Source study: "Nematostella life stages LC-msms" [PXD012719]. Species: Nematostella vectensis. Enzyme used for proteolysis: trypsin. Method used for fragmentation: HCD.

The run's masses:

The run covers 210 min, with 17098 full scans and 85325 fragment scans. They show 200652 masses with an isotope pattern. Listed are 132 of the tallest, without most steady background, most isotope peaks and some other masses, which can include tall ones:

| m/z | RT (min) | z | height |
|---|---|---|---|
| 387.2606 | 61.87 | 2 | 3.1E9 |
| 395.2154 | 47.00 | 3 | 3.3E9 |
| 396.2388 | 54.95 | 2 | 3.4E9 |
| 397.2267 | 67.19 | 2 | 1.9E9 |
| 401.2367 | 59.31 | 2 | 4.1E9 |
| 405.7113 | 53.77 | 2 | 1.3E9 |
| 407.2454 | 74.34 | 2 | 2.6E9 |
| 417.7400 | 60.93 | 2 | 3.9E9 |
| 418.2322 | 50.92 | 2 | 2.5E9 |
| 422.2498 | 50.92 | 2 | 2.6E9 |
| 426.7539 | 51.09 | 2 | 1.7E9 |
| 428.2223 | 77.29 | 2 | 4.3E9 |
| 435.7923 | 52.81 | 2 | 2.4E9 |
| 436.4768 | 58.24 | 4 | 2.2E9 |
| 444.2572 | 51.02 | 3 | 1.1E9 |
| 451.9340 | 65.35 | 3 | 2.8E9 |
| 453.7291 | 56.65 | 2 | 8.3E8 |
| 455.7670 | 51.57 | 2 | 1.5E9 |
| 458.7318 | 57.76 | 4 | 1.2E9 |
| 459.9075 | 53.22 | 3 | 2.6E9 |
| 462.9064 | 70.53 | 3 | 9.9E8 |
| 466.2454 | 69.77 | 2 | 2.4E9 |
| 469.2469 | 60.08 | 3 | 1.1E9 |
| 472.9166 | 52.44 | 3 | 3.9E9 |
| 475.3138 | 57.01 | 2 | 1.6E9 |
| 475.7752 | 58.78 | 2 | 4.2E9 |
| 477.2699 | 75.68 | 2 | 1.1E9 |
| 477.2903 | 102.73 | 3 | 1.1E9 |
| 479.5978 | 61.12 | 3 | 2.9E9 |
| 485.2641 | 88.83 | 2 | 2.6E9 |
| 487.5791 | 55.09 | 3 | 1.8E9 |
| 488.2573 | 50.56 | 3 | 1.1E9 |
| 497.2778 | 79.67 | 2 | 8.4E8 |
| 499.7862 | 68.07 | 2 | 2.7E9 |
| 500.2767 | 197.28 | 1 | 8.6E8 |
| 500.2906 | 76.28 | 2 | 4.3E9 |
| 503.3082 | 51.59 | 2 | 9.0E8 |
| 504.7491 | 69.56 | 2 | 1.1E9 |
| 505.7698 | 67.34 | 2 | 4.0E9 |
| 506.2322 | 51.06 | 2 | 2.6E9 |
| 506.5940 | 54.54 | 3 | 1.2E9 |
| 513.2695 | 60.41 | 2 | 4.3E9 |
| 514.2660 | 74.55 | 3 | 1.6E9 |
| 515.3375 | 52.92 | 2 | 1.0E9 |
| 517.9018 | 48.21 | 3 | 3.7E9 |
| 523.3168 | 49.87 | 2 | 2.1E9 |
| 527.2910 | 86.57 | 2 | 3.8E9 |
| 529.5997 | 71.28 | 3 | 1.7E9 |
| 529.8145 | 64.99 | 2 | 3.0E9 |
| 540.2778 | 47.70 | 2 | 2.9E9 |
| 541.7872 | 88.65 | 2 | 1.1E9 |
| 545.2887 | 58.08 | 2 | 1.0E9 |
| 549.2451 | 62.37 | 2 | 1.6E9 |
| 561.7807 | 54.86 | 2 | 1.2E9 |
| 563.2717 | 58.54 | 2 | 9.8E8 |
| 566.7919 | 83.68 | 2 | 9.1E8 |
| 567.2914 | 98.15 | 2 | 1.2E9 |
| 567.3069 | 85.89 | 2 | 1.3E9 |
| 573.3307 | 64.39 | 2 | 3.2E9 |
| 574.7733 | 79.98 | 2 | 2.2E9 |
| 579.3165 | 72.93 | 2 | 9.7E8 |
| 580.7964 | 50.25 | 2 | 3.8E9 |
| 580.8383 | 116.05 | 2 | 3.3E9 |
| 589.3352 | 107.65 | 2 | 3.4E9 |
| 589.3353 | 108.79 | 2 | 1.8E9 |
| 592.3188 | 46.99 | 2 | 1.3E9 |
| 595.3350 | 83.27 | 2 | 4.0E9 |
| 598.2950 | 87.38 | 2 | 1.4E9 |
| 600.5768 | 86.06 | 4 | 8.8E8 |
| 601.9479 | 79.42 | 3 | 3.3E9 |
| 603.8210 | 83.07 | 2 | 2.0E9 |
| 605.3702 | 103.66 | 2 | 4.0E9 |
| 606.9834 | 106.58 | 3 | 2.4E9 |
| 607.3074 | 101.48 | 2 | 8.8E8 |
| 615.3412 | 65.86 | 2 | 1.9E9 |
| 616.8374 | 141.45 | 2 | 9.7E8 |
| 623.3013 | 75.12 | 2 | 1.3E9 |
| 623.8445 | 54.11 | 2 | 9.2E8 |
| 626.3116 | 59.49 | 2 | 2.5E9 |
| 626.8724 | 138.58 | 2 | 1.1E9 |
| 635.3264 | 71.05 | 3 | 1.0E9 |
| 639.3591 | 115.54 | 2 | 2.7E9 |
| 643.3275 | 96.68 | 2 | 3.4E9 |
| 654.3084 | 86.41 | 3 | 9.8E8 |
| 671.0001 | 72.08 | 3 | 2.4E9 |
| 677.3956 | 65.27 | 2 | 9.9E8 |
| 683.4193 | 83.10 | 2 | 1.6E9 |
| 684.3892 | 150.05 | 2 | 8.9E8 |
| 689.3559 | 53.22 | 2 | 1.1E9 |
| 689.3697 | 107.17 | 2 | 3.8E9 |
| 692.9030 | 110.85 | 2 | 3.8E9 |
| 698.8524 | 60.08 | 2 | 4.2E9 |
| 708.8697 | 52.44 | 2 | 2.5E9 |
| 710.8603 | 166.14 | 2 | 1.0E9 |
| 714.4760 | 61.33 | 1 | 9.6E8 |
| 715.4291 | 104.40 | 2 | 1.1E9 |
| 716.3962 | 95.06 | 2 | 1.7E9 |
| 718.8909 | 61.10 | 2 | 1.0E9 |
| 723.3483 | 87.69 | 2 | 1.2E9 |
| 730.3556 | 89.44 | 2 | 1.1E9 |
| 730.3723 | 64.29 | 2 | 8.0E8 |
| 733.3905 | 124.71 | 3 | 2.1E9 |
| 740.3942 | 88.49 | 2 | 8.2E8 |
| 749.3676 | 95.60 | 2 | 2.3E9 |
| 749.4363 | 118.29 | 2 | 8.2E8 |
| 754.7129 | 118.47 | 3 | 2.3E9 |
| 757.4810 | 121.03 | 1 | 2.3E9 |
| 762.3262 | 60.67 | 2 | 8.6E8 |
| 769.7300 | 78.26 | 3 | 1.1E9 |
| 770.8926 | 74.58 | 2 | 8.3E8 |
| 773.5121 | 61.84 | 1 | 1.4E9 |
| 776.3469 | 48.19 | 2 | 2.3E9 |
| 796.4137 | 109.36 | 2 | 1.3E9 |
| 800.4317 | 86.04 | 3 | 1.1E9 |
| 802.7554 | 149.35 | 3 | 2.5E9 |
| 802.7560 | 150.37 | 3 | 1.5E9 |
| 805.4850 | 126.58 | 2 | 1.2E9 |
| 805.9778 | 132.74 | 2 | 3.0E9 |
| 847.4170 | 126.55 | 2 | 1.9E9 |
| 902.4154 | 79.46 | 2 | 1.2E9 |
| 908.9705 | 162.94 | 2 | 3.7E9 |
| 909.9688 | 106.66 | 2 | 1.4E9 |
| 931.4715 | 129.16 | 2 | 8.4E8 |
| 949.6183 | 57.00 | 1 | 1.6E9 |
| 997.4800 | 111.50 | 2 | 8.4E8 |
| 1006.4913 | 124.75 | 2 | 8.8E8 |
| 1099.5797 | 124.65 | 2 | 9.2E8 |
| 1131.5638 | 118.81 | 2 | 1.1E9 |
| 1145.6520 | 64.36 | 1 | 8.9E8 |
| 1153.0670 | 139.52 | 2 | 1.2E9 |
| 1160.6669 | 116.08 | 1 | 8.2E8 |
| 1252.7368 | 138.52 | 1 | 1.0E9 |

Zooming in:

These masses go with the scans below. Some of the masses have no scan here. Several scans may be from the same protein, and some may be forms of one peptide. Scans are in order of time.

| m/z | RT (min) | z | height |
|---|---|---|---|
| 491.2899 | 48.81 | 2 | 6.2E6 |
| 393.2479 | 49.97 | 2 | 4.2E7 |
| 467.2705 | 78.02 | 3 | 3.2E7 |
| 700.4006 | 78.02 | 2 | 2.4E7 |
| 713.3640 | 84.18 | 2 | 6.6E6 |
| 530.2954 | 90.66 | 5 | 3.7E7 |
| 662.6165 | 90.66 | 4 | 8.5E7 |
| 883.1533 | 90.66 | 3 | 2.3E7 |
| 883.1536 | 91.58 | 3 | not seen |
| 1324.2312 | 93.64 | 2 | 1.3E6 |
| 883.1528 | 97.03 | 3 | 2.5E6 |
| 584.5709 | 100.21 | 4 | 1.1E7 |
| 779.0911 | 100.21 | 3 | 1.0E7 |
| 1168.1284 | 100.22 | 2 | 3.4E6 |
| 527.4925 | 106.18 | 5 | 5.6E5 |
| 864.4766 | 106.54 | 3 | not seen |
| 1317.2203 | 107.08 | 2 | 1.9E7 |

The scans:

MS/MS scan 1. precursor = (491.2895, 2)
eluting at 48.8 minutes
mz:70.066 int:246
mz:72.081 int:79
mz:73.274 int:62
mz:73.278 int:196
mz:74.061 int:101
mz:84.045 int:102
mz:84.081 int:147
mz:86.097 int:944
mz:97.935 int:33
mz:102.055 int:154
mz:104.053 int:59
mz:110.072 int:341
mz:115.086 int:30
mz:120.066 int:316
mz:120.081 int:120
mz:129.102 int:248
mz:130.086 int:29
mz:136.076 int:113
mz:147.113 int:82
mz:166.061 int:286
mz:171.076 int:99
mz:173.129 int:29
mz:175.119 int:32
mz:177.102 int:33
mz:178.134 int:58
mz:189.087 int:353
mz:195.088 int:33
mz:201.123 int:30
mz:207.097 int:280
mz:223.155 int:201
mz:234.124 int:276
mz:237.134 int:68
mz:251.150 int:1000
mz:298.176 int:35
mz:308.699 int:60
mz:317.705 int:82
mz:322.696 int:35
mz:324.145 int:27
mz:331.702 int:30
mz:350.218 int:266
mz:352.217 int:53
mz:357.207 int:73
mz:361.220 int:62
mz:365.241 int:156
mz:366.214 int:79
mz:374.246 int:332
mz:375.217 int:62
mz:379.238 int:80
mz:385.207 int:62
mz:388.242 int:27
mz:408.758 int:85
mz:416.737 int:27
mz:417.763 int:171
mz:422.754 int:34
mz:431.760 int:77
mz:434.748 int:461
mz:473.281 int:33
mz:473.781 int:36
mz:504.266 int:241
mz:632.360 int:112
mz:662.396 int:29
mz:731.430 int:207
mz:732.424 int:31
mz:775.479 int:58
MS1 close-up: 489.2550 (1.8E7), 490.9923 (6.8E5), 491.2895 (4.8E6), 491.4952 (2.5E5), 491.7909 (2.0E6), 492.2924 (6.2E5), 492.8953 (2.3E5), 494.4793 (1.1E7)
Candidate sequences:
* LHVKPSIST (prob. 0.99)
From: Vitellogenin (NEMVEDRAFT_v1g205229, A7S177)
Marked peaks: 70.066 -> immonium P | 72.081 -> immonium V | 74.061 -> immonium T | 84.081 -> immonium K-NH3 | 86.097 -> immonium L/I | 102.055 -> y1-H2O | 110.072 -> immonium H | 120.066 -> y1 | 173.129 -> internal-SI-CO | 189.087 -> y2-H2O | 201.123 -> internal-SI | 207.097 -> y2 | 223.155 -> a2 | 237.134 -> internal-HV | 251.150 -> b2 | 298.176 -> internal-PSI | 322.696 -> b6-H2O^2 | 331.702 -> b6^2 | 350.218 -> b3 | 357.207 -> y7-H2O^2 | 366.214 -> y7^2 | 379.238 -> b7-H2O^2 | 385.207 -> internal-PSIS | 388.242 -> b7^2 | 422.754 -> b8-H2O^2 | 431.760 -> b8^2 | 434.748 -> y8^2 | 504.266 -> y5 | 632.360 -> y6 | 662.396 -> b6 | 731.430 -> y7 | 775.479 -> b7

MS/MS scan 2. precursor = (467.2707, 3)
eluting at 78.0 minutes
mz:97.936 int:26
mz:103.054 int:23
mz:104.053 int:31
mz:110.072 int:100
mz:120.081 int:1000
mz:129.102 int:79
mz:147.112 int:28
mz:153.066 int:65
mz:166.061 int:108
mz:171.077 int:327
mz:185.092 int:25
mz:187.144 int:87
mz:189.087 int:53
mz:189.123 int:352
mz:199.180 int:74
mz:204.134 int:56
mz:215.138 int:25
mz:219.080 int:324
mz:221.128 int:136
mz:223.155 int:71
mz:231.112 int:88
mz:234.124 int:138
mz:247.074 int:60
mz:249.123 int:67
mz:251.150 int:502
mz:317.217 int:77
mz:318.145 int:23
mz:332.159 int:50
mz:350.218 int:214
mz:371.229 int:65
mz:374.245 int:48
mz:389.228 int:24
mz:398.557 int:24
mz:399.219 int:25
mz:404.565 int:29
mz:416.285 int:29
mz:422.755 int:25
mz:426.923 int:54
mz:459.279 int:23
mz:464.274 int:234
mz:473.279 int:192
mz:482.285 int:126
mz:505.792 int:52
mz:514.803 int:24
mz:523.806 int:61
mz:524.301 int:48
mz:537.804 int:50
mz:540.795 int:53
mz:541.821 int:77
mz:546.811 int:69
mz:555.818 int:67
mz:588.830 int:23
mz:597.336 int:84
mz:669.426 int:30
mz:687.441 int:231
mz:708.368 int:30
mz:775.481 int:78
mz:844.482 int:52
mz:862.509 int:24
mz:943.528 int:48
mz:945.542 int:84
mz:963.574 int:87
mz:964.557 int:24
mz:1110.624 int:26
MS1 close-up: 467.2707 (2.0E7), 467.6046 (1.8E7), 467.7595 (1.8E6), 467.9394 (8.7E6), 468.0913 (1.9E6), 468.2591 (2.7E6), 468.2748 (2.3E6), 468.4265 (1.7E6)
Relative to scan 1, this peptide measures about 418.23 Da heavier. Shared peaks include that scan's b2, b3 and b7.
Candidate sequences:
* LHVKPSISTFTLG (prob. 0.99)
From: Vitellogenin (NEMVEDRAFT_v1g205229, A7S177)
Marked peaks: 110.072 -> immonium H | 120.081 -> immonium F | 171.077 -> internal-ST-H2O | 185.092 -> internal-PS | 187.144 -> internal-TL-CO | 189.087 -> internal-ST | 189.123 -> y2 | 215.138 -> internal-TL | 221.128 -> internal-TF-CO | 223.155 -> a2 | 231.112 -> internal-TF-H2O | 249.123 -> internal-TF | 251.150 -> b2 | 350.218 -> b3 | 422.755 -> b8-H2O^2 | 473.279 -> b9-H2O^2 | 482.285 -> b9^2 | 546.811 -> b10-H2O^2 | 555.818 -> b10^2 | 597.336 -> b11-H2O^2 | 775.481 -> b7 | 862.509 -> b8 | 1110.624 -> b10

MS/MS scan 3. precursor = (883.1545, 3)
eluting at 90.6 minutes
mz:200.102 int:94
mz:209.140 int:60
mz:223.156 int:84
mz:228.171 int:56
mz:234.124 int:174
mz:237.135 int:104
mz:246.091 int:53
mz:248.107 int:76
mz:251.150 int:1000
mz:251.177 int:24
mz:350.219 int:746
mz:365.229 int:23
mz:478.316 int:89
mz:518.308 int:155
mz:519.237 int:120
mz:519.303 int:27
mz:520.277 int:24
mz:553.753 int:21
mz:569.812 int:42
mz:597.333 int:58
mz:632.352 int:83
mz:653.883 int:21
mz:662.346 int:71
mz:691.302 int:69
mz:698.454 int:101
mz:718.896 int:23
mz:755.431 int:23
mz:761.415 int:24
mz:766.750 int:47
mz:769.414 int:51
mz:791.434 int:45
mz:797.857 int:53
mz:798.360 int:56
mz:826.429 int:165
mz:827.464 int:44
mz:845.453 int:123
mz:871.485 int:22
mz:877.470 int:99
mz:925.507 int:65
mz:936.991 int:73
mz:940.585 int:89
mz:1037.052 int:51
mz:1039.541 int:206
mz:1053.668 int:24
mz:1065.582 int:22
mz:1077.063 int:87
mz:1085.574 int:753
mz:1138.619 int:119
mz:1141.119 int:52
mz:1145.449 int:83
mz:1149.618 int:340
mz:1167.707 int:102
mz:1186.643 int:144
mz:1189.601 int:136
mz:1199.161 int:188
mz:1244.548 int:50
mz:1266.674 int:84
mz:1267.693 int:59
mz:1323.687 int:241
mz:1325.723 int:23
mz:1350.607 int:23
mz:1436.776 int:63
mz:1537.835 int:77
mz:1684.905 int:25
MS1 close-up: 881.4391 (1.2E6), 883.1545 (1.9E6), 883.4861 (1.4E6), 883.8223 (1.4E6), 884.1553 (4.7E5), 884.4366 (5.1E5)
Compared with scan 2, the neutral mass is about 1247.65 Da heavier. Recurring here: scan 2's b2 and b3. Moved by the same mass: that scan's y2 to 1436.776 (y12 here).
Candidate sequences:
* LHVKPSISTFTLGQVNVH[+57.0215]NPFVR (prob. 0.90)
From: Vitellogenin (NEMVEDRAFT_v1g205229, A7S177)
Marked peaks: 209.140 -> internal-HV-CO | 223.156 -> a2 | 228.171 -> internal-VK | 237.135 -> internal-HV | 251.150 -> b2 | 350.219 -> b3 | 365.229 -> internal-HVK | 478.316 -> b4 | 518.308 -> y4 | 520.277 -> y8^2 | 569.812 -> y9^2 | 597.333 -> b11-H2O^2 | 632.352 -> y5 | 653.883 -> b12-H2O^2 | 662.346 -> y11^2 | 718.896 -> y12^2 | 755.431 -> b14^2 | 766.750 -> y20^3 | 769.414 -> y13^2 | 826.429 -> y6 | 877.470 -> p-NH3^3 | 925.507 -> y7 | 936.991 -> y16^2 | 1037.052 -> y18^2 | 1039.541 -> y8 | 1065.582 -> b19^2 | 1077.063 -> y19-NH3^2 | 1085.574 -> y19^2 | 1138.619 -> y9 | 1141.119 -> y20-NH3^2 | 1149.618 -> y20^2 | 1199.161 -> y21^2 | 1266.674 -> y10 | 1267.693 -> y22^2 | 1323.687 -> y11 | 1436.776 -> y12 | 1537.835 -> y13 | 1684.905 -> y14

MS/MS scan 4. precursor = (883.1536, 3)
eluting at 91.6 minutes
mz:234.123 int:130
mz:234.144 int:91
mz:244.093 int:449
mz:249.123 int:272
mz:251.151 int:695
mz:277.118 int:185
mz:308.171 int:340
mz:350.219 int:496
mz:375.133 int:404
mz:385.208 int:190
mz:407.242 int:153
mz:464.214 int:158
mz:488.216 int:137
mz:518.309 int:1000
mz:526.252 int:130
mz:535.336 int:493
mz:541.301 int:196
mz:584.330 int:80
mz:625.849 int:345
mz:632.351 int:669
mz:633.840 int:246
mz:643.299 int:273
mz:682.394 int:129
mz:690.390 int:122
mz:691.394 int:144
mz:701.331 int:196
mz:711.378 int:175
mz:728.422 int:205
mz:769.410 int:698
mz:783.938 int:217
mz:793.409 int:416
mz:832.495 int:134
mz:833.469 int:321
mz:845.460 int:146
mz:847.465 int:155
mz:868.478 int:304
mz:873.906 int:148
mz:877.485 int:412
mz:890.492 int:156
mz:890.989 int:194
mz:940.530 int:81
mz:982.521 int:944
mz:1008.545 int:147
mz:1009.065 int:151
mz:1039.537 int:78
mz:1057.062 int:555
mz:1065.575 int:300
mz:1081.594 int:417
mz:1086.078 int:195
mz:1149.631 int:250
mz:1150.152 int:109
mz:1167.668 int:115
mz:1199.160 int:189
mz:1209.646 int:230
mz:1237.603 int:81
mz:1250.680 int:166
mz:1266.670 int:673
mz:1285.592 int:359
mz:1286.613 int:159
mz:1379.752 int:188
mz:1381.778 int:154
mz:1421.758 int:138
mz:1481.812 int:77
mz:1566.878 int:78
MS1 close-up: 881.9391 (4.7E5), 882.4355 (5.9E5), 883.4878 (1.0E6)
Same precursor as scan 3. A modification may sit on another residue here, which would move the fragments between the two sites. Recurring here: scan 3's b2, b3, b19^2, y4, y5, y20^2 and y21^2.
Candidate sequences:
* LHVK[+57.0215]PSISTFTLGQVNVHNPFVR (prob. 0.70)
From: Vitellogenin (NEMVEDRAFT_v1g205229, A7S177), if the peptide is right
Marked peaks: 249.123 -> internal-TF | 251.151 -> b2 | 350.219 -> b3 | 385.208 -> y6^2 | 518.309 -> y4 | 535.336 -> b4 | 541.301 -> y9^2 | 584.330 -> b10^2 | 625.849 -> b11-H2O^2 | 632.351 -> y5 | 633.840 -> y11^2 | 682.394 -> b12-H2O^2 | 691.394 -> b12^2 | 769.410 -> y6 | 783.938 -> b14^2 | 832.495 -> b7 | 833.469 -> b15^2 | 845.460 -> y22^3 | 868.478 -> y7 | 877.485 -> p-NH3^3 | 890.492 -> b16^2 | 890.989 -> b16^2 isotope | 982.521 -> y8 | 1008.545 -> b18^2 | 1057.062 -> y19^2 | 1065.575 -> b19^2 | 1081.594 -> y9 | 1149.631 -> y20^2 | 1199.160 -> y21^2 | 1209.646 -> y10 | 1250.680 -> b11-H2O | 1266.670 -> y11 | 1379.752 -> y12 | 1381.778 -> b12 | 1566.878 -> b14

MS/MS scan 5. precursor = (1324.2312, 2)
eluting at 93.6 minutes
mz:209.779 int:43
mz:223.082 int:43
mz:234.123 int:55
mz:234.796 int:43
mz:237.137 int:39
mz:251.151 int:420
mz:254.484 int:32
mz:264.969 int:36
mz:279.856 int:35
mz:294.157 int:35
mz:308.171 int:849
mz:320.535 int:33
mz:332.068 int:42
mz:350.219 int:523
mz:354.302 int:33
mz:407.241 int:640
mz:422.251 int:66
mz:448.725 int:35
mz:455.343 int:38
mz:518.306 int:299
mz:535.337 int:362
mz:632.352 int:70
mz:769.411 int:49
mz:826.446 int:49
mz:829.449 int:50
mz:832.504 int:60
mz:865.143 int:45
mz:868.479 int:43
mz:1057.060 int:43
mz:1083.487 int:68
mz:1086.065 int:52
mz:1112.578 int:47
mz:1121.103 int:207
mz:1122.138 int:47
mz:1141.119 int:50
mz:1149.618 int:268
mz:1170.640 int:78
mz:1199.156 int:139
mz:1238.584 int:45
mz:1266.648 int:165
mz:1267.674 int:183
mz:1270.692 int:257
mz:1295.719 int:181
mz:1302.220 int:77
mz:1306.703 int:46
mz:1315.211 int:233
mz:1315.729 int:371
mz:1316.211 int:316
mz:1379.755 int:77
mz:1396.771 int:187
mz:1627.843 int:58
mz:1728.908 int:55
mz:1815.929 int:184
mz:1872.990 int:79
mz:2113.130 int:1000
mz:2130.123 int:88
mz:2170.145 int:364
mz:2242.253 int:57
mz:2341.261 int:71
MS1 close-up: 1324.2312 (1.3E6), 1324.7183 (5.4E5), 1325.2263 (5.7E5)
The same neutral mass as scan 3, at another charge, but 3 min later. A modification may sit on another residue here, which would move the fragments between the two sites. Recurring here: that scan's b2, b3, y4, y5, y20^2, y21^2 and y22^2.
Candidate sequences:
* LHVK[+57.0215]PSISTFTLGQVNVHNPFVR (prob. 0.60)
* LH[+57.0215]VKPSISTFTLGQVNVHNPFVR (prob. 0.05)
* [+57.0215]-LHVKPSISTFTLGQVNVHNPFVR (prob. 0.05)
Positional isomers that this scan does not fully resolve.
From: Vitellogenin (NEMVEDRAFT_v1g205229, A7S177), if the peptide is right
Marked peaks under the best match: 237.137 -> internal-HV | 251.151 -> b2 | 350.219 -> b3 | 422.251 -> internal-HVK[+57.0215] | 518.306 -> y4 | 535.337 -> b4 | 632.352 -> y5 | 769.411 -> y6 | 832.504 -> b7 | 868.479 -> y7 | 1057.060 -> y19^2 | 1141.119 -> y20-NH3^2 | 1149.618 -> y20^2 | 1199.156 -> y21^2 | 1266.648 -> y11 | 1267.674 -> y22^2 | 1315.211 -> p-H2O^2 | 1315.729 -> p-NH3^2 | 1379.755 -> y12 | 1627.843 -> y14 | 1728.908 -> y15 | 1815.929 -> y16 | 2113.130 -> y19 | 2130.123 -> b19

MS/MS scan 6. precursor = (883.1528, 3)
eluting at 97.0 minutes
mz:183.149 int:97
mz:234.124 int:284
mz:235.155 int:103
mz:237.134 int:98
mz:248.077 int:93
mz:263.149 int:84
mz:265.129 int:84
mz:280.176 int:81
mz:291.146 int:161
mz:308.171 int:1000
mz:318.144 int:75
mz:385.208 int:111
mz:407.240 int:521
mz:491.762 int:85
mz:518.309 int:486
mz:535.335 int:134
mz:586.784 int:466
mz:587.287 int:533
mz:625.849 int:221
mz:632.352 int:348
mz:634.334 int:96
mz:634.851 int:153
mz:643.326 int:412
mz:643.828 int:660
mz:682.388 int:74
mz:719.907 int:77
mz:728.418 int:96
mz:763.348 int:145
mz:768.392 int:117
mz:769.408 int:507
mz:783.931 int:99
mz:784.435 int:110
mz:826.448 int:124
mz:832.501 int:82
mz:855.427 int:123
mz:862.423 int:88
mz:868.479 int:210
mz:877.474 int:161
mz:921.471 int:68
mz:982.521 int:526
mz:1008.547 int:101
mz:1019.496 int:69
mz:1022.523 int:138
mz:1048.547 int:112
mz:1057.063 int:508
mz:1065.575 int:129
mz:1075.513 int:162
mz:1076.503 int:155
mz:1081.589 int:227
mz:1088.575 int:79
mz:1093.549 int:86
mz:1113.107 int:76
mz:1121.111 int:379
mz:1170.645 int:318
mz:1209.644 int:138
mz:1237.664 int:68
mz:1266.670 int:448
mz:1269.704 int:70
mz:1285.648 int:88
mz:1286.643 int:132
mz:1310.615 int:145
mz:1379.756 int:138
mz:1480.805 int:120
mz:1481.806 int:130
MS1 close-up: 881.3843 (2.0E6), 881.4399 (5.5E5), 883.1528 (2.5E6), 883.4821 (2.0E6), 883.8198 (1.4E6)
Candidate sequences:
* LH[+57.0215]VKPSISTFTLGQVNVHNPFVR (prob. 0.40)
* [+57.0215]-LHVKPSISTFTLGQVNVHNPFVR (prob. 0.35)
Positional isomers that this scan does not fully resolve.
From: Vitellogenin (NEMVEDRAFT_v1g205229, A7S177), if the peptide is right
Marked peaks under the best match: 237.134 -> internal-VH | 280.176 -> a2 | 308.171 -> b2 | 385.208 -> y6^2 | 407.240 -> b3 | 491.762 -> y8^2 | 518.309 -> y4 | 535.335 -> b4 | 625.849 -> b11-H2O^2 | 632.352 -> y5 | 634.851 -> b11^2 | 682.388 -> b12-H2O^2 | 719.907 -> b13^2 | 769.408 -> y6 | 783.931 -> b14^2 | 784.435 -> b14^2 isotope | 832.501 -> b7 | 868.479 -> y7 | 877.474 -> p-NH3^3 | 982.521 -> y8 | 1008.547 -> b18^2 | 1048.547 -> y19-NH3^2 | 1057.063 -> y19^2 | 1065.575 -> b19^2 | 1081.589 -> y9 | 1121.111 -> y20^2 | 1170.645 -> y21^2 | 1209.644 -> y10 | 1266.670 -> y11 | 1379.756 -> y12 | 1480.805 -> y13 | 1481.806 -> y13 isotope

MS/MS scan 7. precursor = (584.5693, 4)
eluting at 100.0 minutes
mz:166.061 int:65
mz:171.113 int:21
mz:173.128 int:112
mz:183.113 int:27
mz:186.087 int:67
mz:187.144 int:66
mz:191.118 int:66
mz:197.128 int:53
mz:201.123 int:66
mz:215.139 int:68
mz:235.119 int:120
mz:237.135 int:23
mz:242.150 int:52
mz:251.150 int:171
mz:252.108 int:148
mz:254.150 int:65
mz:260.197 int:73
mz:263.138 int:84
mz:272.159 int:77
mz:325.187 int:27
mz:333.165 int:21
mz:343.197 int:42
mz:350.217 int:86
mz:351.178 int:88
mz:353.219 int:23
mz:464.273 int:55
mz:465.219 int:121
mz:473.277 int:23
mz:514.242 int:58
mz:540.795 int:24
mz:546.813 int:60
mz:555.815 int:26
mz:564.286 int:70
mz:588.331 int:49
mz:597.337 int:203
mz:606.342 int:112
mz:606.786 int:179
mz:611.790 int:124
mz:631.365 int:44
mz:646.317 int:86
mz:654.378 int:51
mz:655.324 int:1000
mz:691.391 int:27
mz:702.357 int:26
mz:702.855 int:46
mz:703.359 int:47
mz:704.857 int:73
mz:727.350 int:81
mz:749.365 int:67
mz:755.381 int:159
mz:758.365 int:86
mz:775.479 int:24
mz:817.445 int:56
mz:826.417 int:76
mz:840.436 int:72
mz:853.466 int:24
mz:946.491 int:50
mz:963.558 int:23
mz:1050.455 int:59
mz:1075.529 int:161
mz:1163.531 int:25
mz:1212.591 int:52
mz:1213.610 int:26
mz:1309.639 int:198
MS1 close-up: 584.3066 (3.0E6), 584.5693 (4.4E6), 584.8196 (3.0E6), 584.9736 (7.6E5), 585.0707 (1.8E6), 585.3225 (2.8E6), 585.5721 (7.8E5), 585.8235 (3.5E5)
Compared with scan 3, the neutral mass is about 312.19 Da lighter. Shared peaks include scan 3's b2 and b3. Moved by the same mass: scan 3's y6 to 514.242 (y4 here), y8 to 727.350 (y6 here), y9 to 826.417 (y7 here).
Candidate sequences:
* LHVKPSISTFTLGQVNVHNPF (prob. 0.99)
From: Vitellogenin (NEMVEDRAFT_v1g205229, A7S177)
Marked peaks: 251.150 -> b2 | 254.150 -> internal-TLG-H2O | 263.138 -> y2 | 272.159 -> internal-TLG | 350.217 -> b3 | 351.178 -> internal-NVH | 465.219 -> internal-NVHN | 473.277 -> b9-H2O^2 | 514.242 -> y4 | 546.813 -> b10-H2O^2 | 555.815 -> b10^2 | 597.337 -> b11-H2O^2 | 606.342 -> b11^2 | 691.391 -> b13^2 | 727.350 -> y6 | 775.479 -> b7 | 826.417 -> y7 | 853.466 -> b16-NH3^2 | 963.558 -> b9

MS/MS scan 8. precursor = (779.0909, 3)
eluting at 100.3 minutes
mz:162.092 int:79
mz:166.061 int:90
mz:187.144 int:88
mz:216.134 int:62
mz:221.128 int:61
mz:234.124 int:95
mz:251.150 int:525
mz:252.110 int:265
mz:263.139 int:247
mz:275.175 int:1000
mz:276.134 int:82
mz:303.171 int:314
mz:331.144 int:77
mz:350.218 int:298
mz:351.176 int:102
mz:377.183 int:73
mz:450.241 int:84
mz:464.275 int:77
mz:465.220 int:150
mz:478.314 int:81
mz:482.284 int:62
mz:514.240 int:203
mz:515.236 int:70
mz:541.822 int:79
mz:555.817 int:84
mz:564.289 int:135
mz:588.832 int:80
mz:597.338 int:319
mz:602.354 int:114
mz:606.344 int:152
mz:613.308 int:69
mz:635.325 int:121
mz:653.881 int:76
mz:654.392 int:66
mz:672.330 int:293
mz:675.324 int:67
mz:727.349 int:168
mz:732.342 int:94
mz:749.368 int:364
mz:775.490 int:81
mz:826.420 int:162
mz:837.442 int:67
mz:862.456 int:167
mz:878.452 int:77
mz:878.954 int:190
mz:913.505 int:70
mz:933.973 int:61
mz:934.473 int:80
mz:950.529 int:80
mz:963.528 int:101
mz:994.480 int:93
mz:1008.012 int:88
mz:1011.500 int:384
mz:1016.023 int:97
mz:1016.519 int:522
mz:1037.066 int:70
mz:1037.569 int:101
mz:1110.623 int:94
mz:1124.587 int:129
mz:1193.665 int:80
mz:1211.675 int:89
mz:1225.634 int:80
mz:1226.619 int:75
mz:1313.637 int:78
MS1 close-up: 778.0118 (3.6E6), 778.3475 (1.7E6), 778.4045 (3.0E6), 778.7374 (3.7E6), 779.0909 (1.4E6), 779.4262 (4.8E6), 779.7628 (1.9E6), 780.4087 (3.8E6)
Same neutral mass as scan 7, in a different charge state and at about the same time. Recurring here: that scan's b3, b7, b10^2, b11^2, y2, y4, y6 and y7.
Candidate sequences:
* LHVKPSISTFTLGQVNVHNPF (prob. 0.99)
From: Vitellogenin (NEMVEDRAFT_v1g205229, A7S177)
Marked peaks: 251.150 -> b2 | 263.139 -> y2 | 350.218 -> b3 | 351.176 -> internal-NVH | 377.183 -> y3 | 465.220 -> internal-NVHN | 478.314 -> b4 | 482.284 -> b9^2 | 514.240 -> y4 | 555.817 -> b10^2 | 597.338 -> b11-H2O^2 | 606.344 -> b11^2 | 613.308 -> y5 | 653.881 -> b12-H2O^2 | 727.349 -> y6 | 775.490 -> b7 | 826.420 -> y7 | 837.442 -> y15^2 | 994.480 -> y9-NH3 | 1011.500 -> y9 | 1037.066 -> b19^2 | 1037.569 -> b19^2 isotope | 1110.623 -> b10 | 1124.587 -> y10 | 1193.665 -> b11-H2O | 1211.675 -> b11 | 1225.634 -> y11

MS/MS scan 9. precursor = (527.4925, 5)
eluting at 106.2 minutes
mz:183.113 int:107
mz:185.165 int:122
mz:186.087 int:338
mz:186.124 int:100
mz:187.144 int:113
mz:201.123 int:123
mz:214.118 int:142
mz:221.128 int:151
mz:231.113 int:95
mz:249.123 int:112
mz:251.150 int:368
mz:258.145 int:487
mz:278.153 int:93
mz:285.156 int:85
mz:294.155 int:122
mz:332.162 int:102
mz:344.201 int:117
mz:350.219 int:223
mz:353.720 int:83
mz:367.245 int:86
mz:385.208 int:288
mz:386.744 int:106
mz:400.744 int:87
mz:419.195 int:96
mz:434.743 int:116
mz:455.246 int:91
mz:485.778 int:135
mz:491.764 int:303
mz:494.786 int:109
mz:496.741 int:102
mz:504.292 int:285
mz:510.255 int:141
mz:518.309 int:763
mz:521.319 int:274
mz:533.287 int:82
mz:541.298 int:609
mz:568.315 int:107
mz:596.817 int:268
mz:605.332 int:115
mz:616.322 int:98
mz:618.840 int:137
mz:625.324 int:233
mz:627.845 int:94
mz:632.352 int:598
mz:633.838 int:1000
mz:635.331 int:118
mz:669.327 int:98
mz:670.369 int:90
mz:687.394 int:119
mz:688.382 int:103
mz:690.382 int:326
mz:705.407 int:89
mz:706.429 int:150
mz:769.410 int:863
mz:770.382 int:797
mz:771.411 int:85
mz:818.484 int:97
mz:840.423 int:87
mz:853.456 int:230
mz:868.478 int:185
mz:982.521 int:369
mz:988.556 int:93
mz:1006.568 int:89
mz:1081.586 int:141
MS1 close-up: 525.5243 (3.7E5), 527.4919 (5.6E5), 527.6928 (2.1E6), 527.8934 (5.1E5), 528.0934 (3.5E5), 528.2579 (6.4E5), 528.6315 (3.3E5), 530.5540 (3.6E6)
Against scan 3, the neutral mass is about 14.02 Da lighter. Recurring here: that scan's b2, b3, y4 and y5.
Candidate sequences:
* LHVK[+43.0058]PSISTFTLGQVNVHNPFVR (prob. 0.80)
* [+43.0058]-LHVKPSISTFTLGQVNVHNPFVR (prob. 0.10)
Positional isomers that this scan does not fully resolve.
From: Vitellogenin (NEMVEDRAFT_v1g205229, A7S177)
Marked peaks under the best match: 183.113 -> internal-SI-H2O | 186.087 -> internal-GQ | 186.124 -> internal-VN-CO | 201.123 -> internal-SI | 214.118 -> internal-VN | 221.128 -> internal-TF-CO | 231.113 -> internal-TF-H2O | 249.123 -> internal-TF | 251.150 -> b2 | 285.156 -> internal-GQV | 344.201 -> b6-H2O^2 | 350.219 -> b3 | 385.208 -> y6^2 | 400.744 -> b7-H2O^2 | 434.743 -> y7^2 | 491.764 -> y8^2 | 494.786 -> b9-H2O^2 | 504.292 -> b4-NH3 | 518.309 -> y4 | 521.319 -> b4 | 541.298 -> y9^2 | 568.315 -> b10-H2O^2 | 596.817 -> y10-NH3^2 | 605.332 -> y10^2 | 618.840 -> b11-H2O^2 | 625.324 -> y11-NH3^2 | 627.845 -> b11^2 | 632.352 -> y5 | 633.838 -> y11^2 | 687.394 -> b6-H2O | 688.382 -> b6-NH3 | 690.382 -> y12^2 | 705.407 -> b6 | 769.410 -> y6 | 818.484 -> b7 | 868.478 -> y7 | 982.521 -> y8 | 988.556 -> b9-H2O | 1006.568 -> b9 | 1081.586 -> y9

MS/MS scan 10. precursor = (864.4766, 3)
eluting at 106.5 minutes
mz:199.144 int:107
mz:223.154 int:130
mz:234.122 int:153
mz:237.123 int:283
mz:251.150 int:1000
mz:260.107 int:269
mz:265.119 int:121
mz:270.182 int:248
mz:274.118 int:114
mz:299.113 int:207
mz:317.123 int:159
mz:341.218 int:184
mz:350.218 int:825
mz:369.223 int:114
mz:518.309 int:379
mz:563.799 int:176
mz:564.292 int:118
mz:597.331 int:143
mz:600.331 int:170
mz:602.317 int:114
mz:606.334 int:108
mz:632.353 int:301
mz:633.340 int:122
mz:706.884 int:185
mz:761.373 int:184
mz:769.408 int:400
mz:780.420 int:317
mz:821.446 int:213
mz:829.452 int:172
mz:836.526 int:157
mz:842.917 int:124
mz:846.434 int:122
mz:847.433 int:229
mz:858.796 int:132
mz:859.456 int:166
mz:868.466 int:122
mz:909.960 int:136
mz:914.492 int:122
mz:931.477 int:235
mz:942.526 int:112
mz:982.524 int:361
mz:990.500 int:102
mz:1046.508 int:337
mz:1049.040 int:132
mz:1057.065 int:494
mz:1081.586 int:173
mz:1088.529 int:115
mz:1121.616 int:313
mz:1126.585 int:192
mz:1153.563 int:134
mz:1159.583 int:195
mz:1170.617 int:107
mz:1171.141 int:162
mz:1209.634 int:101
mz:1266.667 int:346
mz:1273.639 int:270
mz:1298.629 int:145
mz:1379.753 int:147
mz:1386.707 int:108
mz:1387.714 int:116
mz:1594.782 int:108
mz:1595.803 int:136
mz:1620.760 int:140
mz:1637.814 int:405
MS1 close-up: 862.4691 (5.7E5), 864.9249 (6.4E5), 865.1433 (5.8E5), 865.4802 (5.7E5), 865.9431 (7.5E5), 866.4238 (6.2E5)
Candidate sequences:
* LHVKPSISTFTLGQVNVHNPFVR at M+1 (prob. 0.85)
From: Vitellogenin (NEMVEDRAFT_v1g205229, A7S177)
Marked peaks: 223.154 -> a2 | 251.150 -> b2 | 350.218 -> b3 | 518.309 -> y4 | 597.331 -> b11-H2O^2 | 606.334 -> b11^2 | 632.353 -> y5 | 769.408 -> y6 | 868.466 -> y7 | 982.524 -> y8 | 1057.065 -> y19^2 | 1081.586 -> y9 | 1209.634 -> y10 | 1266.667 -> y11 | 1379.753 -> y12

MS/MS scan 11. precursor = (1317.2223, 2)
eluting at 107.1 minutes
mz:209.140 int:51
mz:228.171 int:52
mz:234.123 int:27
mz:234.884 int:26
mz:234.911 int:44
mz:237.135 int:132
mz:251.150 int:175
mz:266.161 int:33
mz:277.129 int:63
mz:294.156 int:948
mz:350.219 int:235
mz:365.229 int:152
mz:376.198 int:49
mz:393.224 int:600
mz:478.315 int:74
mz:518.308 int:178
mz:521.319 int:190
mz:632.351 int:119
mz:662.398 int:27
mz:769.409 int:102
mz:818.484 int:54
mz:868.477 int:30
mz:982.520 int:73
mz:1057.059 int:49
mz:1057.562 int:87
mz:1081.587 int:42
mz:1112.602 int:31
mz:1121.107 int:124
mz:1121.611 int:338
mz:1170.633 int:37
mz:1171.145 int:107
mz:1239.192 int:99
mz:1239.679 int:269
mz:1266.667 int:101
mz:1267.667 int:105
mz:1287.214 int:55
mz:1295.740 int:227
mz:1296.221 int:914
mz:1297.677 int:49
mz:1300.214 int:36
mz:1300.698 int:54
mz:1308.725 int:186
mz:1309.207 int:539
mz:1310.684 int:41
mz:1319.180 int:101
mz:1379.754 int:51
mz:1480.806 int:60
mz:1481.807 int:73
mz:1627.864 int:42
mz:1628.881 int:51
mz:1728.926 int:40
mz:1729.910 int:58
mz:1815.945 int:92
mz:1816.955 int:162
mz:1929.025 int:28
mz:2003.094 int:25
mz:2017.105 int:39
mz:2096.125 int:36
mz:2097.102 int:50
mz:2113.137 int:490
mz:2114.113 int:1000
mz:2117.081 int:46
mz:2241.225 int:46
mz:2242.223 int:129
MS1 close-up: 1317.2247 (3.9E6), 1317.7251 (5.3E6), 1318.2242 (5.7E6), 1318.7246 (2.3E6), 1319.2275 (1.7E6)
Candidate sequences:
* [+43.0058]-LHVKPSISTFTLGQVNVHNPFVR (prob. 0.85)
From: Vitellogenin (NEMVEDRAFT_v1g205229, A7S177)
Marked peaks: 209.140 -> internal-HV-CO | 228.171 -> internal-VK | 237.135 -> internal-HV | 266.161 -> a2 | 294.156 -> b2 | 365.229 -> a3 | 393.224 -> b3 | 518.308 -> y4 | 521.319 -> b4 | 632.351 -> y5 | 769.409 -> y6 | 818.484 -> b7 | 868.477 -> y7 | 982.520 -> y8 | 1057.059 -> y19^2 | 1057.562 -> y19^2 isotope | 1081.587 -> y9 | 1112.602 -> y20-NH3^2 | 1121.107 -> y20^2 | 1170.633 -> y21^2 | 1266.667 -> y11 | 1267.667 -> y11 isotope | 1379.754 -> y12 | 1480.806 -> y13 | 1481.807 -> y13 isotope | 1627.864 -> y14 | 1628.881 -> y14 isotope | 1728.926 -> y15 | 1815.945 -> y16 | 1816.955 -> y16 isotope | 1929.025 -> y17 | 2241.225 -> y20

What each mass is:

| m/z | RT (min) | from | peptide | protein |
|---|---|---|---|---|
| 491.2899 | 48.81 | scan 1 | LHVKPSIST | Vitellogenin (A7S177) |
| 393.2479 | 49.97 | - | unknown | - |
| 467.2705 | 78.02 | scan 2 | LHVKPSISTFTLG | Vitellogenin (A7S177) |
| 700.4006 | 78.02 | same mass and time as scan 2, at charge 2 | LHVKPSISTFTLG | Vitellogenin (A7S177) |
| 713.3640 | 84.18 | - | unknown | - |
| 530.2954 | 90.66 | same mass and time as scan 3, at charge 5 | LHVKPSISTFTLGQVNVH[+57.0215]NPFVR | Vitellogenin (A7S177) |
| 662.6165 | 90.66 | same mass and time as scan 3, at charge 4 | LHVKPSISTFTLGQVNVH[+57.0215]NPFVR | Vitellogenin (A7S177) |
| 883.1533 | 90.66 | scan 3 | LHVKPSISTFTLGQVNVH[+57.0215]NPFVR | Vitellogenin (A7S177) |
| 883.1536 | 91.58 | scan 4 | LHVK[+57.0215]PSISTFTLGQVNVHNPFVR (uncertain) | Vitellogenin (A7S177), if the peptide is right |
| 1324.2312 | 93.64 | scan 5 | LHVK[+57.0215]PSISTFTLGQVNVHNPFVR (uncertain) | Vitellogenin (A7S177), if the peptide is right |
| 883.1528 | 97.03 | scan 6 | LH[+57.0215]VKPSISTFTLGQVNVHNPFVR (only a guess) | Vitellogenin (A7S177), if the peptide is right |
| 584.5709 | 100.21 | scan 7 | LHVKPSISTFTLGQVNVHNPF | Vitellogenin (A7S177) |
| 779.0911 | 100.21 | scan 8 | LHVKPSISTFTLGQVNVHNPF | Vitellogenin (A7S177) |
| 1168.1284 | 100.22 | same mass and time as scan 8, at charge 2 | LHVKPSISTFTLGQVNVHNPF | Vitellogenin (A7S177) |
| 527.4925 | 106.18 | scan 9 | LHVK[+43.0058]PSISTFTLGQVNVHNPFVR (site uncertain) | Vitellogenin (A7S177) |
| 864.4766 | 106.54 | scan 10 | LHVKPSISTFTLGQVNVHNPFVR at M+1 | Vitellogenin (A7S177) |
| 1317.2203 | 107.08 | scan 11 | [+43.0058]-LHVKPSISTFTLGQVNVHNPFVR | Vitellogenin (A7S177) |

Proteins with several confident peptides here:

- Scans 1, 2, 3, 7, 8, 9, 10 and 11: 4 peptides of Vitellogenin (NEMVEDRAFT_v1g205229, A7S177). These scans cover residues 956-978 of its 1488 residues. Scans 4, 5 and 6 may belong here too.